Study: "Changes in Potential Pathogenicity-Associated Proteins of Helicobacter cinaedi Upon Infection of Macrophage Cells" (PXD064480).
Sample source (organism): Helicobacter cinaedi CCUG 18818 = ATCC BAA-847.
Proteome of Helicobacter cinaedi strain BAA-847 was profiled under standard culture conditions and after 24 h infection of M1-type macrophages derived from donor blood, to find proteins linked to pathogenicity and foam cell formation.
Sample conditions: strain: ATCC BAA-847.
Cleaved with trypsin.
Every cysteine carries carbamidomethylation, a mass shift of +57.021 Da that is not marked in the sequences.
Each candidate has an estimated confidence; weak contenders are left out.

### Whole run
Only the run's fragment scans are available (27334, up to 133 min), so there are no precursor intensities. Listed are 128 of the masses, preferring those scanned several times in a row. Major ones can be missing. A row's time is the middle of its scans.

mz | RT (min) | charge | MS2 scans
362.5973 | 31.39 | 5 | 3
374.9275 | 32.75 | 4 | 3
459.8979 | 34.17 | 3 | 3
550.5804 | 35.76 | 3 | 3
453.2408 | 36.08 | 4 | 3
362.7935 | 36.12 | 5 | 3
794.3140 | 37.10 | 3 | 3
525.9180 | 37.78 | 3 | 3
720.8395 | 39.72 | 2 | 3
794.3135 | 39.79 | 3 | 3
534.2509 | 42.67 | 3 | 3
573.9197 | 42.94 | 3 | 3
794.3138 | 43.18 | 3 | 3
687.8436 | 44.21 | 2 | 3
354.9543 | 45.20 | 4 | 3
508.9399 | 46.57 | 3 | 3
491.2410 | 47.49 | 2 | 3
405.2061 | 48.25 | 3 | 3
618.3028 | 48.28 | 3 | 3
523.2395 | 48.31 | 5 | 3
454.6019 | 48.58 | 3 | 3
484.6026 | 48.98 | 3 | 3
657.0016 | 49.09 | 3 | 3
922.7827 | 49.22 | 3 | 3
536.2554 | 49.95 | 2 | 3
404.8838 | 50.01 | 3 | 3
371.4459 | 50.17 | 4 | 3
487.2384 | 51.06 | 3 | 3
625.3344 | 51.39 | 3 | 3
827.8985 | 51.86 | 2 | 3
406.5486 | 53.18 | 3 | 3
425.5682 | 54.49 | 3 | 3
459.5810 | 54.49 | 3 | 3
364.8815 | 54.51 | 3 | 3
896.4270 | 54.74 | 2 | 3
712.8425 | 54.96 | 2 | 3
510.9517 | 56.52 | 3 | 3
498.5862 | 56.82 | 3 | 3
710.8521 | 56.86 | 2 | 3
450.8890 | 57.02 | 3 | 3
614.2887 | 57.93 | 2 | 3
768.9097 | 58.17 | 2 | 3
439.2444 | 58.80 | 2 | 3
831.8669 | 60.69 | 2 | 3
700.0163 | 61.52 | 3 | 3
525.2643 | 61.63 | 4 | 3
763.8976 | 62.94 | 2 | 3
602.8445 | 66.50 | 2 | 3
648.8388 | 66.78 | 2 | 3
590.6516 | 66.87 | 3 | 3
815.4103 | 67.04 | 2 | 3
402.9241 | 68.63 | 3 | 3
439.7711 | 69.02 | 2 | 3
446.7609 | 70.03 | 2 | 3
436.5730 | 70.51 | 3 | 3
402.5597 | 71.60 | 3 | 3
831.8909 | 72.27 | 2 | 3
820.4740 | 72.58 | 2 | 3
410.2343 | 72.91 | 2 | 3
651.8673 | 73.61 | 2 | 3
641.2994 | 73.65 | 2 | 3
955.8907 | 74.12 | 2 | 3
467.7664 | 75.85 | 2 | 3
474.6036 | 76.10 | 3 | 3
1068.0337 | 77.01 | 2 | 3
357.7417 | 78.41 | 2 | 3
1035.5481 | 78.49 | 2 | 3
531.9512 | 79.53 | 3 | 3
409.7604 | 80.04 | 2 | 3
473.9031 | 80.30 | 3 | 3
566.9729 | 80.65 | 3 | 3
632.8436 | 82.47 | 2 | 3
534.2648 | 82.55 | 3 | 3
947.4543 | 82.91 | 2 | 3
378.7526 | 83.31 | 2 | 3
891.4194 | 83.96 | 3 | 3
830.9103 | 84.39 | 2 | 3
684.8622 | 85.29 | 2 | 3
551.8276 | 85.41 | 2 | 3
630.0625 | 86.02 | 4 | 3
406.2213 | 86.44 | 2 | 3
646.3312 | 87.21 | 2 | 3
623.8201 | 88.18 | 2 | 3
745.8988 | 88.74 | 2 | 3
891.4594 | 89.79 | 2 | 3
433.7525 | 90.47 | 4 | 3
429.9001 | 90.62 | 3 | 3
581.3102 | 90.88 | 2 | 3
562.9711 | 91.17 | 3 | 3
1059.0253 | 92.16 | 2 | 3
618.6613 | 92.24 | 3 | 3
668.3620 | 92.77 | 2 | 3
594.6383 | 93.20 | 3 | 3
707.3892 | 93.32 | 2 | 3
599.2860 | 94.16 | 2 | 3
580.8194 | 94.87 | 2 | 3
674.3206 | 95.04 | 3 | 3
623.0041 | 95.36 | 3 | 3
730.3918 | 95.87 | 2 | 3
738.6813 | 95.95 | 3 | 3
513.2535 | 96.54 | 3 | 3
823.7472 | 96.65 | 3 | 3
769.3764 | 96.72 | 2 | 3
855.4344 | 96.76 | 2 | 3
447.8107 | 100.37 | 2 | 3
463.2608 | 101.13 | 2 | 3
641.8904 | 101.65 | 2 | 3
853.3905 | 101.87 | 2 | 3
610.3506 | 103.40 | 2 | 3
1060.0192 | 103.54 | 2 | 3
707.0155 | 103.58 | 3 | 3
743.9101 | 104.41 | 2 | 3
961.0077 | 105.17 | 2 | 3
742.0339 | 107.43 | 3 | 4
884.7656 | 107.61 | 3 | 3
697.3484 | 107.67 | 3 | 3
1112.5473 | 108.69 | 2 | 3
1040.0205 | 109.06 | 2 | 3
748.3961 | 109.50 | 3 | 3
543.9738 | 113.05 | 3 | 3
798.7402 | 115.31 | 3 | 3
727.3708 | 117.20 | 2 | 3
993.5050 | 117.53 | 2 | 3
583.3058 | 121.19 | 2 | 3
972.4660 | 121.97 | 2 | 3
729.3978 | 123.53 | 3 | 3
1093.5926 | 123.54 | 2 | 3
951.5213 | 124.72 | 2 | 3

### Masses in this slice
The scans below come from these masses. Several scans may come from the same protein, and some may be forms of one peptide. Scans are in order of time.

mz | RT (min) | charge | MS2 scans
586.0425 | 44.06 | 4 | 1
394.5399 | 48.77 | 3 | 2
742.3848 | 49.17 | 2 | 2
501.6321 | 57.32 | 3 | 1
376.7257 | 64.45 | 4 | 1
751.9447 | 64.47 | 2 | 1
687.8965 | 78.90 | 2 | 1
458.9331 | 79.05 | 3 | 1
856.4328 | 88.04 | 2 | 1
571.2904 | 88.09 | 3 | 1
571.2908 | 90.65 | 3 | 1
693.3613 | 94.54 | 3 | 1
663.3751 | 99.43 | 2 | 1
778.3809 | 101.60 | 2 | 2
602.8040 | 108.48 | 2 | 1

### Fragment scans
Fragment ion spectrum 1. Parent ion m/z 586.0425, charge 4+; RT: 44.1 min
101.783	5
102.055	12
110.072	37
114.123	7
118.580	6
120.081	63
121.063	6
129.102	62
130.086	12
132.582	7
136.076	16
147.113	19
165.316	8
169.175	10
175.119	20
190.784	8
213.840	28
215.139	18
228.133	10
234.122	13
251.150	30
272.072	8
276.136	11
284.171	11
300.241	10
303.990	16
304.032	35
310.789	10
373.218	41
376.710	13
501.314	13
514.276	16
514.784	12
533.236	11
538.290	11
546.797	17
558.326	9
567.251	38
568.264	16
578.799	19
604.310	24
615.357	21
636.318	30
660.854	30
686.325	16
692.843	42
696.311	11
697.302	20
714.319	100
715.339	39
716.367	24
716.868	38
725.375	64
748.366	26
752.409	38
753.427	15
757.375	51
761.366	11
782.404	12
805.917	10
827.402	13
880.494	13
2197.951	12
Putative peptide: unknown

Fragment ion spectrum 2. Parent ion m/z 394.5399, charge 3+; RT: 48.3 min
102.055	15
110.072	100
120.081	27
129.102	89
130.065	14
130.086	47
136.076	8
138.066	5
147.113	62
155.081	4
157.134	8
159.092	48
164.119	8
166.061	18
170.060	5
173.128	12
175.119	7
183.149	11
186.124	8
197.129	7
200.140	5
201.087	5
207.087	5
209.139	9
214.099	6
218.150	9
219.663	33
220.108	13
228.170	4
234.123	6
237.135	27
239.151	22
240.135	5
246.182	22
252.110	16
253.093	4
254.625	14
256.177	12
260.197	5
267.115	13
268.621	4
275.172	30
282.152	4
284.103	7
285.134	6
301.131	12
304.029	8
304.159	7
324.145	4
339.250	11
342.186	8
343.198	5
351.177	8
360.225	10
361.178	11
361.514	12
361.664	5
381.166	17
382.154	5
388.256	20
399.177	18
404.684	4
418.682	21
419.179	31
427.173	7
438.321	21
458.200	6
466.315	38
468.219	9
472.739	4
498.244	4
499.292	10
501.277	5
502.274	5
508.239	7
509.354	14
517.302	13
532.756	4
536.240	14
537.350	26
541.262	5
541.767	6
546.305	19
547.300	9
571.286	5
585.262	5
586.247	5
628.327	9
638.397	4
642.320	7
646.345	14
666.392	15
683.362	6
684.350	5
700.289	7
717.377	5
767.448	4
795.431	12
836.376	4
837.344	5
Putative peptide: unassigned
Some peaks fit a peptide that may have been co-isolated: VRPIAEELGAK (3+), giving y1 147.113, y2 218.150, b2 256.177, y3 275.172, y4 388.256, b4 466.315, y5 517.302, b5 537.350, y6 646.345, b6 666.392, y7 717.377, b7 795.431

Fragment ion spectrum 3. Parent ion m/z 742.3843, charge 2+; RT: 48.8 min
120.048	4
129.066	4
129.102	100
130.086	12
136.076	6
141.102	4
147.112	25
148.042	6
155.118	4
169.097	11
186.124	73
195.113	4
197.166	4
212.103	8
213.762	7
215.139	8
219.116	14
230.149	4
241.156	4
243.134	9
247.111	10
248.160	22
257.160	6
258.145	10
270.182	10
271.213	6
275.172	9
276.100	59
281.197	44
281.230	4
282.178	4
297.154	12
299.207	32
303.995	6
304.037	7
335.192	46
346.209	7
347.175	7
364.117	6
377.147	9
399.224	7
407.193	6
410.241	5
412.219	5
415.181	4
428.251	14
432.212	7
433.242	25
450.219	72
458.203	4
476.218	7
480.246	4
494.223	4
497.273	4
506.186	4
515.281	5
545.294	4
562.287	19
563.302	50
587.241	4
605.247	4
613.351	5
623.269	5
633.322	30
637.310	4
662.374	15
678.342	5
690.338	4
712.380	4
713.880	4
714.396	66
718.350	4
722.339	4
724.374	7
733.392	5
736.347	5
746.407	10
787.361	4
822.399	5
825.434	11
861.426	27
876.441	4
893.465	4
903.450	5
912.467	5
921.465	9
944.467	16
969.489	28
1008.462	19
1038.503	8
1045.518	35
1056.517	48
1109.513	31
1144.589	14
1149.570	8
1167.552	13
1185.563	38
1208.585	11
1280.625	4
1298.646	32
Putative peptide: not identified
Some peaks fit a peptide that may have been co-isolated: GAM(ox)VTM(ox)DIAESAQK (2+), giving b2 129.066, y1 147.112, y2 275.172, b3 276.100, y3 346.209, y4 433.242, b5 476.218, y5 562.287, y6 633.322, y7 746.407, y8 861.426, y9 1008.462, y10 1109.513, y11 1208.585

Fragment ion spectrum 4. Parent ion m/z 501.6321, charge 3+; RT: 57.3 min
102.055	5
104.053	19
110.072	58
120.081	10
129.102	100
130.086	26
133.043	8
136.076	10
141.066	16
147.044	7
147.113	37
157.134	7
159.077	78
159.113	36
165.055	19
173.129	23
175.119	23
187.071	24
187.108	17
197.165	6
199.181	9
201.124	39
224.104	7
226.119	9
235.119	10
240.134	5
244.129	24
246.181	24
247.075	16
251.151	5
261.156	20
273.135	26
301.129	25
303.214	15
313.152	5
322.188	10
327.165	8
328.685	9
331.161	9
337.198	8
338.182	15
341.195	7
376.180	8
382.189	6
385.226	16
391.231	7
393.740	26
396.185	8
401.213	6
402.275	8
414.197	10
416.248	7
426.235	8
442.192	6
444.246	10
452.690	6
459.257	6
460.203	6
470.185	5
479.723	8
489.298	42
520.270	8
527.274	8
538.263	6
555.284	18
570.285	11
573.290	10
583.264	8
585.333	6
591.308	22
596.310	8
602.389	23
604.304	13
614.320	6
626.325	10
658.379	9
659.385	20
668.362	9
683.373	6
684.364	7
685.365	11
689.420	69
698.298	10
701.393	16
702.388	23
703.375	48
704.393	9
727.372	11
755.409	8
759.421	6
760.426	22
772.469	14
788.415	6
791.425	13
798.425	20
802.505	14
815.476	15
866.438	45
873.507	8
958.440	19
Putative peptide: KSDKELISLSGVVK
Probability correct: 98%
Assignments: [(129.102, "y1-H2O"), (689.420, "y7"), (489.298, "y5"), (147.113, "y1"), (130.086, "y1-NH3"), (246.181, "y2"), (244.129, "internal-SGV"), (602.389, "y6"), (173.129, "y3++"), (802.505, "y8"), (570.285, "b5-H2O"), (331.161, "b3"), (226.119, "internal-SGV-H2O"), (402.275, "y4"), (684.364, "b6-NH3"), (683.373, "b6-H2O"), (460.203, "internal-SDKE"), (459.257, "b4"), (102.055, "imm. E"), (313.152, "b3-H2O")]
Probably co-isolated: DAMDICATHIDNK (3+), giving b2 187.071, y2 261.156, y3 376.180, y5 626.325, y6 727.372, y8 958.440

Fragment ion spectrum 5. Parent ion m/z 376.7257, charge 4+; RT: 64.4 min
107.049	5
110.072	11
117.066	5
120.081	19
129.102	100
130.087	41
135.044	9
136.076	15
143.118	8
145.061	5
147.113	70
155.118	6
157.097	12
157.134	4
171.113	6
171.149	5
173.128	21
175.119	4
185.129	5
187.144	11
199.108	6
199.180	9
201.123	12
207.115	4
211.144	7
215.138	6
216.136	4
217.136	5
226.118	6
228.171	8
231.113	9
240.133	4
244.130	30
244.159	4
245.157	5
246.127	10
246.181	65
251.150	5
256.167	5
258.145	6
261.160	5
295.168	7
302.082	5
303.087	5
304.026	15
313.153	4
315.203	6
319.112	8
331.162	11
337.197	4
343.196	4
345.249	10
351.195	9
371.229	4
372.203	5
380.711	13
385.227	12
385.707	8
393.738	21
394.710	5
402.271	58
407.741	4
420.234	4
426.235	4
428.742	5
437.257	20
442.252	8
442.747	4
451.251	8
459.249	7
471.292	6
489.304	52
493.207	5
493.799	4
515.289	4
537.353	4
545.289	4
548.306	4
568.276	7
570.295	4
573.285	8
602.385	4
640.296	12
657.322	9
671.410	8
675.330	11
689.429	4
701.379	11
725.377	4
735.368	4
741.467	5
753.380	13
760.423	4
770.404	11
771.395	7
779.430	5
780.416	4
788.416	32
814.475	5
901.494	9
Putative peptide: KSDKELISLSGVVK as its M+1 isotope
Probability correct: 99%
Assignments: [(129.102, "y1-H2O"), (147.113, "y1"), (246.181, "y2"), (402.271, "y4"), (489.304, "y5"), (130.087, "y1-NH3"), (244.130, "internal-SGV"), (173.128, "y3++"), (701.379, "b6"), (331.162, "b3"), (345.249, "y3"), (351.195, "b6++"), (901.494, "b8"), (671.410, "y7-H2O"), (442.252, "b8-H2O++"), (228.171, "y2-H2O"), (451.251, "b8++"), (459.249, "b4"), (226.118, "internal-SGV-H2O"), (258.145, "internal-LSG"), (199.108, "b2-NH3"), (471.292, "y5-H2O"), (256.167, "internal-GVV"), (245.157, "y5++"), (814.475, "b7"), (689.429, "y7"), (371.229, "internal-KEL"), (313.153, "b3-H2O"), (343.196, "internal-SGVV"), (216.136, "b2"), (407.741, "b7++"), (570.295, "b5-H2O"), (442.747, "b8-NH3++"), (602.385, "y6"), (240.133, "internal-LSG-H2O")]

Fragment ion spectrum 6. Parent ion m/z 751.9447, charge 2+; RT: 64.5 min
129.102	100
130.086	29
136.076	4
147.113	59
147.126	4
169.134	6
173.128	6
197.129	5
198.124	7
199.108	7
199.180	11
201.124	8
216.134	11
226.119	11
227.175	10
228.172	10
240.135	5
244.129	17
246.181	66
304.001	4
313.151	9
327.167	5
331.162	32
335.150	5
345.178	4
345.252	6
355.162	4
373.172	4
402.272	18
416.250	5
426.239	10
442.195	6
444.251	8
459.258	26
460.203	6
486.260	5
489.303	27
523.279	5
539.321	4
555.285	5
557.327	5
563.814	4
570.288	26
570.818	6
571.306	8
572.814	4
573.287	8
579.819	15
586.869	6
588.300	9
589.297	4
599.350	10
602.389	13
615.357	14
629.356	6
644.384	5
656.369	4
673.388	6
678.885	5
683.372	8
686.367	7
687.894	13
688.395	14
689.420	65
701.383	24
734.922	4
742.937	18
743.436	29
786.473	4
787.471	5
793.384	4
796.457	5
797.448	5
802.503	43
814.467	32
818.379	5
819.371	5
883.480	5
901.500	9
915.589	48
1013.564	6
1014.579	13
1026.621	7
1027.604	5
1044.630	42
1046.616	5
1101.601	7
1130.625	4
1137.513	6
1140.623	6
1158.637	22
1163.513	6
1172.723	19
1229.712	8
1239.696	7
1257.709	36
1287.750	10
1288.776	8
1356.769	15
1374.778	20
The same neutral mass as scan 4, at another charge, but 7 min later. The peaks in common include scan 4's b4, y1, y2, y4, y5, y6, y7 and y8.
Putative peptide: KSDKELISLSGVVK
Probability correct: 99%
Assignments: [(129.102, "y1-H2O"), (246.181, "y2"), (689.420, "y7"), (147.113, "y1"), (915.589, "y9"), (802.503, "y8"), (1044.630, "y10"), (1257.709, "b12"), (331.162, "b3"), (814.467, "b7"), (743.436, "precursor-NH3++"), (130.086, "y1-NH3"), (489.303, "y5"), (570.288, "b5-H2O"), (459.258, "b4"), (701.383, "b6"), (1158.637, "b11"), (1374.778, "y13"), (1172.723, "y11"), (402.272, "y4"), (742.937, "precursor-H2O++"), (244.129, "internal-DK"), (1356.769, "b13"), (579.819, "b11++"), (688.395, "y13++ isotope"), (687.894, "y13++"), (602.389, "y6"), (1014.579, "b9"), (216.134, "b2"), (199.180, "internal-LI-CO"), (228.172, "y2-H2O"), (1287.750, "y12"), (227.175, "internal-LI"), (588.300, "b5"), (313.151, "b3-H2O"), (901.500, "b8"), (201.124, "internal-IS"), (1229.712, "a12"), (683.372, "b6-H2O"), (571.306, "b11-NH3++"), (1239.696, "b12-H2O"), (198.124, "b2-H2O"), (1026.621, "y10-H2O"), (199.108, "b2-NH3"), (1140.623, "b11-H2O"), (673.388, "a6"), (570.818, "b11-H2O++"), (629.356, "b12++"), (586.869, "y11++"), (173.128, "internal-IS-CO"), (460.203, "internal-SDKE"), (345.252, "y3"), (1027.604, "y10-NH3"), (678.885, "b13++"), (797.448, "b7-NH3"), (796.457, "b7-H2O"), (883.480, "b8-H2O"), (644.384, "y12++"), (786.473, "a7"), (355.162, "internal-DKE-H2O"), (345.178, "internal-SLSG"), (373.172, "internal-DKE")]

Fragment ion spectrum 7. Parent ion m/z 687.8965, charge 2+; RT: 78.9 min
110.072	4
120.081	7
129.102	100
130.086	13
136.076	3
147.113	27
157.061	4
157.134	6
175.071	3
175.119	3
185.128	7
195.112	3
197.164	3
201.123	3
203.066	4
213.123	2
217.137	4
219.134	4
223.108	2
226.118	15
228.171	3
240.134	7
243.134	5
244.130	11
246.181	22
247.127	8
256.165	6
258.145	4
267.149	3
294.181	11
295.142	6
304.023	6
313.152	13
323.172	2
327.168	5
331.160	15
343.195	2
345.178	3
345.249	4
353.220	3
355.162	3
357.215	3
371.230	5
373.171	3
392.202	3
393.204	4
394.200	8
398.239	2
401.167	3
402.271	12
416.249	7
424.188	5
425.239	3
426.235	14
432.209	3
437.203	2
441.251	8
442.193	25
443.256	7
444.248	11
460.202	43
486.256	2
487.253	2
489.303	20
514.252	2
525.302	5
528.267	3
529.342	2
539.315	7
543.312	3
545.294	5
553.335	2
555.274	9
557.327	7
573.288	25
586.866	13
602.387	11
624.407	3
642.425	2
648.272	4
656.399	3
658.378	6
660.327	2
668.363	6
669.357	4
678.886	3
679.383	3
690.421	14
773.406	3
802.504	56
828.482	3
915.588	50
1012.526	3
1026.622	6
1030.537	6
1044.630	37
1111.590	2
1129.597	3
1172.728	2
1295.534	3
Relative to scan 4, this peptide measures about 128.10 Da lighter. Recurring here: that scan's y1, y2, y4, y5, y6 and y8. Moved by the same mass: that scan's b3 to 203.066 (b2 here), b4 to 331.160 (b3 here).
Putative peptide: SDKELISLSGVVK
Probability correct: 99%
Assignments: [(129.102, "y1-H2O"), (802.504, "y8"), (915.588, "y9"), (460.202, "b4"), (1044.630, "y10"), (147.113, "y1"), (573.288, "b5"), (442.193, "b4-H2O"), (246.181, "y2"), (489.303, "y5"), (331.160, "b3"), (586.866, "y11++"), (130.086, "y1-NH3"), (313.152, "b3-H2O"), (402.271, "y4"), (602.387, "y6"), (244.130, "internal-DK"), (555.274, "b5-H2O"), (240.134, "internal-KE-H2O"), (1026.622, "y10-H2O"), (668.363, "b6-H2O"), (1030.537, "b10"), (256.165, "internal-GVV"), (545.294, "a5"), (243.134, "internal-EL"), (371.230, "internal-KEL"), (345.249, "y3"), (258.145, "internal-KE"), (203.066, "b2"), (679.383, "precursor-NH3++"), (201.123, "internal-IS"), (353.220, "internal-KEL-H2O"), (678.886, "precursor-H2O++"), (373.171, "internal-DKE"), (175.071, "a2"), (432.209, "a4"), (345.178, "internal-SLSG"), (228.171, "y2-H2O"), (357.215, "internal-LSGV"), (355.162, "internal-DKE-H2O"), (773.406, "b7"), (1012.526, "b10-H2O"), (1172.728, "y11"), (1111.590, "b11-H2O"), (486.256, "internal-DKEL"), (343.195, "internal-SGVV")]

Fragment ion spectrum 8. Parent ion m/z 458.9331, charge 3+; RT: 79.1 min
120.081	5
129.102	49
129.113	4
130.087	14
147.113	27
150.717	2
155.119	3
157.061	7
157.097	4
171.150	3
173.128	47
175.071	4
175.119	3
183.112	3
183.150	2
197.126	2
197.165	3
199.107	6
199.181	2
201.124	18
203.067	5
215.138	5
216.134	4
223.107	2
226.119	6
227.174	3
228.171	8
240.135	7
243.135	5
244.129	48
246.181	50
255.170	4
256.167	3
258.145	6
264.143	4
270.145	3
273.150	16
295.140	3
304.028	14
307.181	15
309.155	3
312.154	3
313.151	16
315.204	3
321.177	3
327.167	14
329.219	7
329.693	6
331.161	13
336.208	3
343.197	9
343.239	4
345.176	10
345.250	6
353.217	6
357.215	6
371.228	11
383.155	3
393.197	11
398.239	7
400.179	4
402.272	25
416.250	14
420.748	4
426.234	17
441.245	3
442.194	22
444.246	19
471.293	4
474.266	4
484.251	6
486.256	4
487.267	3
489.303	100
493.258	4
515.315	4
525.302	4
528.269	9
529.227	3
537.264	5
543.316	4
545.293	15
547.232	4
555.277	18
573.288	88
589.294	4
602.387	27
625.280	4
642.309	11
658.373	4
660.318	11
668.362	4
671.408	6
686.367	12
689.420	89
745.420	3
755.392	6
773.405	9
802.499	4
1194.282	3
The same neutral mass as scan 7, in a different charge state and at about the same time. The peaks in common include scan 7's b7, y1, y2, y3, y4, y5, y6 and y8.
Putative peptide: SDKELISLSGVVK
Probability correct: 98%
Assignments: [(489.303, "y5"), (689.420, "y7"), (573.288, "b5"), (246.181, "y2"), (129.102, "y1-H2O"), (244.129, "internal-DK"), (173.128, "y3++"), (147.113, "y1"), (602.387, "y6"), (402.272, "y4"), (442.194, "b4-H2O"), (201.124, "internal-IS"), (555.277, "b5-H2O"), (313.151, "b3-H2O"), (545.293, "a5"), (130.087, "y1-NH3"), (331.161, "b3"), (686.367, "b6"), (371.228, "internal-KEL"), (345.176, "internal-SLSG"), (343.197, "internal-SGVV"), (773.405, "b7"), (228.171, "y2-H2O"), (240.135, "internal-KE-H2O"), (353.217, "internal-KEL-H2O"), (671.408, "y7-H2O"), (357.215, "internal-LSGV"), (258.145, "internal-KE"), (755.392, "b7-H2O"), (345.250, "y3"), (203.067, "b2"), (215.138, "internal-EL-CO"), (243.135, "internal-EL"), (216.134, "internal-DK-CO"), (668.362, "b6-H2O"), (471.293, "y5-H2O"), (486.256, "internal-DKEL"), (175.071, "a2"), (802.499, "y8"), (157.097, "internal-GV"), (658.373, "a6"), (227.174, "internal-LI"), (336.208, "y7-H2O++"), (183.112, "internal-IS-H2O"), (487.267, "b9++"), (256.167, "internal-GVV"), (199.181, "internal-LI-CO")]

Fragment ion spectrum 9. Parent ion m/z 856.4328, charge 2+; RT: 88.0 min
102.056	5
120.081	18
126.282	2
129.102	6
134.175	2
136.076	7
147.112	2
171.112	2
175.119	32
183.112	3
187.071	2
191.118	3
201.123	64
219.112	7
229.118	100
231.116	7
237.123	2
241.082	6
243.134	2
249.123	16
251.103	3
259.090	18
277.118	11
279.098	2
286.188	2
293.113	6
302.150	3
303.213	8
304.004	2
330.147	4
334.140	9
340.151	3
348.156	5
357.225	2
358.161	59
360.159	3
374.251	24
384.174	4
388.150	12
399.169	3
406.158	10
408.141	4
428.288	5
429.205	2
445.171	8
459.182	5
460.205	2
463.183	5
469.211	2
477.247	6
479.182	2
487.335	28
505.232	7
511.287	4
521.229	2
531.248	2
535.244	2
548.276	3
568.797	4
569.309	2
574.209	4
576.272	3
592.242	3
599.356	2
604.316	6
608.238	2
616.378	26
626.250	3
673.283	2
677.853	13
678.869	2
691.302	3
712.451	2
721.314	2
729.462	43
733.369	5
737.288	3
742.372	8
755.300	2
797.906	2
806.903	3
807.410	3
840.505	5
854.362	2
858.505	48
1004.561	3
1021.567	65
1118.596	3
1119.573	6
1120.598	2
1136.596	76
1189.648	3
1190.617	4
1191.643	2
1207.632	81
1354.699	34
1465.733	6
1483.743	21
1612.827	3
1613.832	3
Putative peptide: VEEFADYELEIAKR
Probability correct: 99%
Assignments: [(229.118, "b2"), (1207.632, "y10"), (1136.596, "y9"), (1021.567, "y8"), (201.123, "a2"), (358.161, "b3"), (858.505, "y7"), (729.462, "y6"), (1354.699, "y11"), (175.119, "y1"), (487.335, "y4"), (616.378, "y5"), (374.251, "y3"), (1483.743, "y12"), (259.090, "internal-EE"), (120.081, "imm. F"), (249.123, "internal-EF-CO"), (677.853, "y11++"), (388.150, "internal-EEF-H2O"), (277.118, "internal-EF"), (406.158, "internal-EEF"), (334.140, "internal-FAD"), (742.372, "y12++"), (303.213, "y2"), (136.076, "imm. Y"), (219.112, "internal-FA"), (505.232, "b4"), (241.082, "internal-EE-H2O"), (604.316, "y10++"), (1119.573, "y9-NH3"), (1465.733, "y12-H2O"), (293.113, "internal-YE"), (733.369, "y12-H2O++"), (102.056, "imm. E"), (463.183, "internal-EFAD"), (348.156, "internal-EFA"), (511.287, "y8++"), (568.797, "y9++"), (408.141, "internal-DYE"), (330.147, "internal-EFA-H2O"), (191.118, "internal-FA-CO"), (807.410, "y13++ isotope"), (251.103, "internal-DY-CO"), (576.272, "b5"), (340.151, "b3-H2O"), (806.903, "y13++"), (279.098, "internal-DY"), (535.244, "internal-YELE"), (357.225, "y3-NH3"), (286.188, "y2-NH3"), (599.356, "y5-NH3"), (673.283, "b6-H2O"), (187.071, "internal-AD"), (243.134, "internal-EL"), (854.362, "b7")]

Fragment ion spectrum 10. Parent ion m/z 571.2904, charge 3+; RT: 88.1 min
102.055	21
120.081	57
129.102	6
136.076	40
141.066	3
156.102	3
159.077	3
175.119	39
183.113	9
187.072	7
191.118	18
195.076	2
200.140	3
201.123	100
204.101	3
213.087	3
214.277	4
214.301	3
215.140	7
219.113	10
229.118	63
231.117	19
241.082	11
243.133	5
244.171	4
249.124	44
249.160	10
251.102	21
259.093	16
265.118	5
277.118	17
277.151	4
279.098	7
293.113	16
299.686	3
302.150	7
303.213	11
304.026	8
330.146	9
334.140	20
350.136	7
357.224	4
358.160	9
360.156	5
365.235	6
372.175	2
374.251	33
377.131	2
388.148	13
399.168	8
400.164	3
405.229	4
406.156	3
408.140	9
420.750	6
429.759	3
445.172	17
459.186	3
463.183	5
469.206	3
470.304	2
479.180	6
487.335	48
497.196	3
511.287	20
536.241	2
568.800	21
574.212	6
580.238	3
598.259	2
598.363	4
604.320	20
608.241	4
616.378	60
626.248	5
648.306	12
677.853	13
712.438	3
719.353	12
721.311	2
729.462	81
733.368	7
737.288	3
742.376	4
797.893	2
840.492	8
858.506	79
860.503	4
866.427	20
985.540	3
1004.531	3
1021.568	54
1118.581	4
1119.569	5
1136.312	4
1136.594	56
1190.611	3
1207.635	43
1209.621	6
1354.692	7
Same neutral mass as scan 9, in a different charge state and at about the same time. The peaks in common include scan 9's y8++, y9, y9++, y10, y10++, y11, y11++ and y12++.
Putative peptide: VEEFADYELEIAKR
Probability correct: 99%
Assignments: [(201.123, "a2"), (729.462, "y6"), (858.506, "y7"), (229.118, "b2"), (616.378, "y5"), (120.081, "imm. F"), (1136.594, "y9"), (1021.568, "y8"), (487.335, "y4"), (249.124, "internal-EF-CO"), (1207.635, "y10"), (136.076, "imm. Y"), (175.119, "y1"), (374.251, "y3"), (568.800, "y9++"), (102.055, "imm. E"), (251.102, "internal-DY-CO"), (511.287, "y8++"), (334.140, "internal-FAD"), (604.320, "y10++"), (191.118, "internal-FA-CO"), (277.118, "internal-EF"), (259.093, "internal-EE"), (293.113, "internal-YE"), (677.853, "y11++"), (241.082, "internal-EE-H2O"), (303.213, "y2"), (219.113, "internal-FA"), (358.160, "b3"), (408.140, "internal-DYE"), (840.492, "y7-H2O"), (733.368, "y12-H2O++"), (350.136, "internal-ADY"), (215.140, "internal-EL-CO"), (187.072, "internal-AD"), (1354.692, "y11"), (279.098, "internal-DY"), (479.180, "internal-ADYE"), (420.750, "y7-H2O++"), (365.235, "y6++"), (1119.569, "y9-NH3"), (243.133, "internal-EL"), (265.118, "internal-YE-CO"), (463.183, "internal-EFAD"), (1118.581, "y9-H2O"), (598.363, "y5-H2O"), (244.171, "y4++"), (357.224, "y3-NH3"), (742.376, "y12++"), (159.077, "internal-AD-CO"), (712.438, "y6-NH3"), (429.759, "y7++"), (1190.611, "y10-NH3"), (200.140, "internal-AK"), (299.686, "y5-H2O++"), (797.893, "y13-H2O++"), (372.175, "internal-ELE"), (470.304, "y4-NH3")]

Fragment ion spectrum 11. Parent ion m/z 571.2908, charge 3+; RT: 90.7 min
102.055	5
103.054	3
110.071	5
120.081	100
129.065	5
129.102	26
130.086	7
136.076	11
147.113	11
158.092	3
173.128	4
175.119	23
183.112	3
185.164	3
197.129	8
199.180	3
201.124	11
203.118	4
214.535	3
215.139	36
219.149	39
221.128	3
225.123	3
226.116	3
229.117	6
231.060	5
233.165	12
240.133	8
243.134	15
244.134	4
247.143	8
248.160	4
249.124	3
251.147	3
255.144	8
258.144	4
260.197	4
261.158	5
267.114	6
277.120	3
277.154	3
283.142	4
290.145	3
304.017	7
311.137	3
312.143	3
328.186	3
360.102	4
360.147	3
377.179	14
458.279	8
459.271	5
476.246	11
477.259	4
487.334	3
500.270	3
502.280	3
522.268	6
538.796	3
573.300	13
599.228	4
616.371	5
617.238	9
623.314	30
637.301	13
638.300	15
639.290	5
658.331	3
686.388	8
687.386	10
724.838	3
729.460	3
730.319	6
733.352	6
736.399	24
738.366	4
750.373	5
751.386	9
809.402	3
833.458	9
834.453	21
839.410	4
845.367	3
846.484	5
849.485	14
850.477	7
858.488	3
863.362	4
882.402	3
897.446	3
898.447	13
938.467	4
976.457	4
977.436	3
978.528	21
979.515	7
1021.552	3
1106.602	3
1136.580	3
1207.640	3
Same neutral mass as scan 9, in a different charge state, but 3 min later. The peaks in common include that scan's y1, y4, y5, y6, y7, y8, y9 and y10.
Putative peptide: VEEFADYELEIAKR
Probability correct: 95%
Assignments: [(120.081, "imm. F"), (175.119, "y1"), (136.076, "imm. Y"), (201.124, "a2"), (229.117, "b2"), (733.352, "y12-H2O++"), (102.055, "imm. E"), (616.371, "y5"), (729.460, "y6"), (858.488, "y7"), (158.092, "y1-NH3"), (1207.640, "y10"), (1021.552, "y8"), (487.334, "y4"), (1136.580, "y9"), (502.280, "y8-H2O++")]

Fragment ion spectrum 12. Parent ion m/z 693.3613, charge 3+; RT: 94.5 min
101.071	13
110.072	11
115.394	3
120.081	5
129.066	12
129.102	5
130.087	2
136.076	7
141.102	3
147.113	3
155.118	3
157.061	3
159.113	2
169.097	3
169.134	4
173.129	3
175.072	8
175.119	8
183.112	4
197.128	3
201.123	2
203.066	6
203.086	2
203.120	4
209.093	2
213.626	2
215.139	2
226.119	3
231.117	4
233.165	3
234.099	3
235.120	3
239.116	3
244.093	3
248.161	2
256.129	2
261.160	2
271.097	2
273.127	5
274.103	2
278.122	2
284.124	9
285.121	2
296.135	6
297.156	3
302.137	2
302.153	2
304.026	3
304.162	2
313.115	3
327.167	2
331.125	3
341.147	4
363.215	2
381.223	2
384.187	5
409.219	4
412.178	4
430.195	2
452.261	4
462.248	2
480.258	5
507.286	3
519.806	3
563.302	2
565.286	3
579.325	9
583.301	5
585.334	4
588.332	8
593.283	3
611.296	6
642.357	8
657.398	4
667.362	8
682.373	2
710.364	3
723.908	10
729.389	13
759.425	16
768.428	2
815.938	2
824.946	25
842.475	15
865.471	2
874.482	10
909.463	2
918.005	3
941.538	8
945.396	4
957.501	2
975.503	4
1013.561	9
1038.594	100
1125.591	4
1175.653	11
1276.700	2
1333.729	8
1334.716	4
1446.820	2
Putative peptide: none found

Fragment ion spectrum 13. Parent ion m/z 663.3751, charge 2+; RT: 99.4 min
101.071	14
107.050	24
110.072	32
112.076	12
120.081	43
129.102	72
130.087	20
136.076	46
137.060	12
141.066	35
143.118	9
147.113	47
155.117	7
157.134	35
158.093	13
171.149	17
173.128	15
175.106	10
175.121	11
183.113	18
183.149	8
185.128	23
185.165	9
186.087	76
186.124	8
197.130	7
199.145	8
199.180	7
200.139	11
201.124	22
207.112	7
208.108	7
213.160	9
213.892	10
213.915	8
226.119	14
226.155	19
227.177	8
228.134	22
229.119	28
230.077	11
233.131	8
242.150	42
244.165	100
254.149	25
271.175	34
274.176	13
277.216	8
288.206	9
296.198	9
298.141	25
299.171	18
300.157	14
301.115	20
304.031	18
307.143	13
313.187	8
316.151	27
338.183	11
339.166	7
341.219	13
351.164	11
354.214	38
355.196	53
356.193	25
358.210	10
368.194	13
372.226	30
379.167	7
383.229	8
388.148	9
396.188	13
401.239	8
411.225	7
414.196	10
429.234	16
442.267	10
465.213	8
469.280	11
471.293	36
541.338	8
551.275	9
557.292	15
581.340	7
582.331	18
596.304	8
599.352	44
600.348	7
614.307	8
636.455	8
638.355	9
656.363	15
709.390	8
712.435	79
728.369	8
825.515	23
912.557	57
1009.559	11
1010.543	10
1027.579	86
Putative peptide: GGALDSLLQVQPK
Probability correct: 99%
Assignments: [(244.165, "y2"), (1027.579, "y9"), (712.435, "y6"), (186.087, "b3"), (129.102, "y1-H2O"), (912.557, "y8"), (355.196, "y3-NH3"), (147.113, "y1"), (599.352, "y5"), (242.150, "internal-GAL"), (354.214, "y3-H2O"), (471.293, "y4"), (271.175, "a4"), (372.226, "y3"), (316.151, "internal-LDS"), (298.141, "internal-LDS-H2O"), (356.193, "internal-QVQ"), (825.515, "y7"), (130.087, "y1-NH3"), (226.155, "y2-H2O"), (299.171, "b4"), (582.331, "y5-NH3"), (429.234, "internal-LDSL"), (101.071, "imm. Q"), (300.157, "internal-ALD"), (341.219, "internal-LQV"), (158.093, "a3"), (396.188, "b5-H2O"), (1009.559, "y9-H2O"), (469.280, "internal-LQVQ"), (414.196, "b5"), (1010.543, "y9-NH3"), (442.267, "internal-SLLQ"), (709.390, "b8-H2O"), (614.307, "b7"), (596.304, "b7-H2O")]

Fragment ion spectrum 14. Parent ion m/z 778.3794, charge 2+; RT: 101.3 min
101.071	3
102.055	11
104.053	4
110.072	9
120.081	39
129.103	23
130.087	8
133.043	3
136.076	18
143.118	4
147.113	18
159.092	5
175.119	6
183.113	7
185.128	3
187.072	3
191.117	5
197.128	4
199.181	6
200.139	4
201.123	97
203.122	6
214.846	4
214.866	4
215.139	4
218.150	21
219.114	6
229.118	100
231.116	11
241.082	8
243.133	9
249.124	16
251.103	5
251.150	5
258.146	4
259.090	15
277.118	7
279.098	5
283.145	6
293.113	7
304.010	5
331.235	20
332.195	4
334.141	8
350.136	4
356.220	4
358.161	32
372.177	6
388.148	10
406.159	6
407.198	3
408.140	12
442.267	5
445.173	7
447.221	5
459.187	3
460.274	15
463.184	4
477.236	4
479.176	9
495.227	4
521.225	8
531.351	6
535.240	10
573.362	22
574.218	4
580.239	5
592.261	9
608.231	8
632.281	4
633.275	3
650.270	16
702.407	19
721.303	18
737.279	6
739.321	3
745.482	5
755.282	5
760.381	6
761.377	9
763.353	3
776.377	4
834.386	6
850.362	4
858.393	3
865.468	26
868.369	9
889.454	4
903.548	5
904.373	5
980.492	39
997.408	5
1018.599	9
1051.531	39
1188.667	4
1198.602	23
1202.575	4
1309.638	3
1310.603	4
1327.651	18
Against scan 10, this peptide measures about 156.11 Da lighter. The peaks in common include that scan's b2 and b3. Moved by the same mass: scan 10's y2 to 147.113 (y1 here), y3 to 218.150 (y2 here), y4 to 331.235 (y3 here), y5 to 460.274 (y4 here), y6 to 573.362 (y5 here).
Putative peptide: VEEFADYELEIAK
Probability correct: 99%
Assignments: [(229.118, "b2"), (201.123, "a2"), (980.492, "y8"), (120.081, "imm. F"), (1051.531, "y9"), (358.161, "b3"), (865.468, "y7"), (1198.602, "y10"), (129.103, "y1-H2O"), (573.362, "y5"), (218.150, "y2"), (331.235, "y3"), (702.407, "y6"), (136.076, "imm. Y"), (147.113, "y1"), (1327.651, "y11"), (249.124, "internal-EF-CO"), (460.274, "y4"), (259.090, "internal-EE"), (408.140, "internal-DYE"), (102.055, "imm. E"), (535.240, "internal-YELE"), (388.148, "internal-EEF-H2O"), (479.176, "internal-ADYE"), (243.133, "internal-EL"), (130.087, "y1-NH3"), (334.141, "internal-FAD"), (521.225, "internal-DYEL"), (241.082, "internal-EE-H2O"), (277.118, "internal-EF"), (293.113, "internal-YE"), (219.114, "internal-FA"), (406.159, "internal-EEF"), (372.177, "internal-ELE"), (442.267, "y4-H2O"), (279.098, "internal-DY"), (251.103, "internal-DY-CO"), (191.117, "internal-FA-CO"), (200.139, "y2-H2O"), (350.136, "internal-ADY"), (463.184, "internal-EFAD"), (215.139, "internal-EL-CO"), (356.220, "internal-LEI"), (185.128, "internal-IA"), (1309.638, "y11-H2O"), (187.072, "internal-AD")]

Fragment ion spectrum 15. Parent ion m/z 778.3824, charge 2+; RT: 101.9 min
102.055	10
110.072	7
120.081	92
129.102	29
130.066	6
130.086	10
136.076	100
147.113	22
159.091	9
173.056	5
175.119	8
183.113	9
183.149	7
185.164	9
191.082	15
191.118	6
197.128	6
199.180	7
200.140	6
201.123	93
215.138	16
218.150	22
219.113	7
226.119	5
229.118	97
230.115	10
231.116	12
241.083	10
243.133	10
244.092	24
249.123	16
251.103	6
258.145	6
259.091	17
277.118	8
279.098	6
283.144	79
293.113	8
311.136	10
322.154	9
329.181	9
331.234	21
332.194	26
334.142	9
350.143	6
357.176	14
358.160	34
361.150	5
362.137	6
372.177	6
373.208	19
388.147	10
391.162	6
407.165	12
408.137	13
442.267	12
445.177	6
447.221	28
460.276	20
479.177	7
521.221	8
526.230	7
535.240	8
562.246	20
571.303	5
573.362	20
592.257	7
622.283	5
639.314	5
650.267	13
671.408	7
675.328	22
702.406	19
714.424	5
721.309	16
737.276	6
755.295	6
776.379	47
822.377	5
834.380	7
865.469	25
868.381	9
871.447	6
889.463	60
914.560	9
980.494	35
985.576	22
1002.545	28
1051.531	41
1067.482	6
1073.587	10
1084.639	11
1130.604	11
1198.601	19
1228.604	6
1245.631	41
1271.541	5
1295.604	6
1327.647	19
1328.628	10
Same precursor as scan 14. The peaks in common include that scan's y4, y5, y6, y7, y8, y9, y10 and y11.
Putative peptide: VEEFADYELEIAK
Probability correct: 99%
Assignments: [(136.076, "imm. Y"), (229.118, "b2"), (201.123, "a2"), (120.081, "imm. F"), (1051.531, "y9"), (980.494, "y8"), (358.160, "b3"), (129.102, "y1-H2O"), (865.469, "y7"), (147.113, "y1"), (218.150, "y2"), (331.234, "y3"), (573.362, "y5"), (460.276, "y4"), (1327.647, "y11"), (1198.601, "y10"), (702.406, "y6"), (259.091, "internal-EE"), (249.123, "internal-EF-CO"), (215.138, "internal-EL-CO"), (408.137, "internal-DYE"), (442.267, "y4-H2O"), (102.055, "imm. E"), (130.086, "y1-NH3"), (243.133, "internal-EL"), (241.083, "internal-EE-H2O"), (334.142, "internal-FAD"), (521.221, "internal-DYEL"), (293.113, "internal-YE"), (277.118, "internal-EF"), (535.240, "internal-YELE"), (219.113, "internal-FA"), (479.177, "internal-ADYE"), (200.140, "y2-H2O"), (251.103, "internal-DY-CO"), (191.118, "internal-FA-CO"), (279.098, "internal-DY"), (372.177, "internal-ELE")]

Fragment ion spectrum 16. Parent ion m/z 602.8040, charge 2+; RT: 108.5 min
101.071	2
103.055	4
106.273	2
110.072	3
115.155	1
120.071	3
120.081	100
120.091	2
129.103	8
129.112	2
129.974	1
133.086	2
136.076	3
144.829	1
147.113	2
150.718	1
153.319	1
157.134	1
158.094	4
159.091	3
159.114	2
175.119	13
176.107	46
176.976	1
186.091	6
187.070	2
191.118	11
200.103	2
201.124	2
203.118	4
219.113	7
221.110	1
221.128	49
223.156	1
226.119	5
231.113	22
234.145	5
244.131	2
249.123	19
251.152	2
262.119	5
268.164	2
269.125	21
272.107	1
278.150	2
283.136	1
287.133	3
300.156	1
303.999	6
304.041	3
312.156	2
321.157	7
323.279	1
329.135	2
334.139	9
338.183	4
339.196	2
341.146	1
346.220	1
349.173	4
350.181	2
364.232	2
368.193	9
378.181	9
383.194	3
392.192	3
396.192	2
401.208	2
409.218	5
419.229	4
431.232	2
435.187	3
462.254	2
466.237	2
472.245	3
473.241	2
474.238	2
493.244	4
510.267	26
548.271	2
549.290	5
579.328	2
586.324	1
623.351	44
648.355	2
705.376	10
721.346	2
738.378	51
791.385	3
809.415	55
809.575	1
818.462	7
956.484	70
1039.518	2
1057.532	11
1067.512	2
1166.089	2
Putative peptide: FTFADITAYR
Probability correct: 99%
Assignments: [(120.081, "imm. F"), (956.484, "y8"), (809.415, "y7"), (738.378, "y6"), (221.128, "a2"), (623.351, "y5"), (510.267, "y4"), (231.113, "b2-H2O"), (249.123, "b2"), (175.119, "y1"), (1057.532, "y9"), (191.118, "internal-FA-CO"), (334.139, "internal-FAD"), (368.193, "a3"), (378.181, "b3-H2O"), (219.113, "internal-FA"), (321.157, "y2-NH3"), (409.218, "y3"), (158.094, "y1-NH3"), (338.183, "y2"), (493.244, "y4-NH3"), (392.192, "y3-NH3"), (136.076, "imm. Y"), (435.187, "internal-TFAD"), (1039.518, "y9-H2O"), (721.346, "y6-NH3"), (187.070, "internal-AD"), (129.112, "imm. R"), (396.192, "b3"), (300.156, "internal-ADI")]

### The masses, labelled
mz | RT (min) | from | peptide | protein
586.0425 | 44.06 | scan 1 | unlabelled | -
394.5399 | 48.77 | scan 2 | unlabelled | -
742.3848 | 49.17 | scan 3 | unlabelled | -
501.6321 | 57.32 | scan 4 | KSDKELISLSGVVK | DUF1104 domain-containing protein (A0AAI8QH49)
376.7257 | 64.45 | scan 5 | KSDKELISLSGVVK as its M+1 isotope | DUF1104 domain-containing protein (A0AAI8QH49)
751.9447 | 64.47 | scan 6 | KSDKELISLSGVVK | DUF1104 domain-containing protein (A0AAI8QH49)
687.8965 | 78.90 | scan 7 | SDKELISLSGVVK | DUF1104 domain-containing protein (A0AAI8QH49)
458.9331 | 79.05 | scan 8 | SDKELISLSGVVK | DUF1104 domain-containing protein (A0AAI8QH49)
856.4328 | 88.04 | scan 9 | VEEFADYELEIAKR | DUF1104 domain-containing protein (A0AAI8QH49)
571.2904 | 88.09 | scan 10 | VEEFADYELEIAKR | DUF1104 domain-containing protein (A0AAI8QH49)
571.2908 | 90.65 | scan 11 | VEEFADYELEIAKR | DUF1104 domain-containing protein (A0AAI8QH49)
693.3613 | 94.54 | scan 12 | unlabelled | -
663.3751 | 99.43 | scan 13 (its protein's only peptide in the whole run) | GGALDSLLQVQPK | dprA (rests on one peptide)
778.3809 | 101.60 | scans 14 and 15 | VEEFADYELEIAK | DUF1104 domain-containing protein (A0AAI8QH49)
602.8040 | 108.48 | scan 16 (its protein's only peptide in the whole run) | FTFADITAYR | actP (rests on one peptide)

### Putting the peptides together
- Scans 4, 5, 6, 7, 8, 9, 10, 11, 14 and 15: 4 peptides of DUF1104 domain-containing protein (HCBAA847_1131, A0AAI8QH49). These scans cover residues 30-57 of its 138 residues.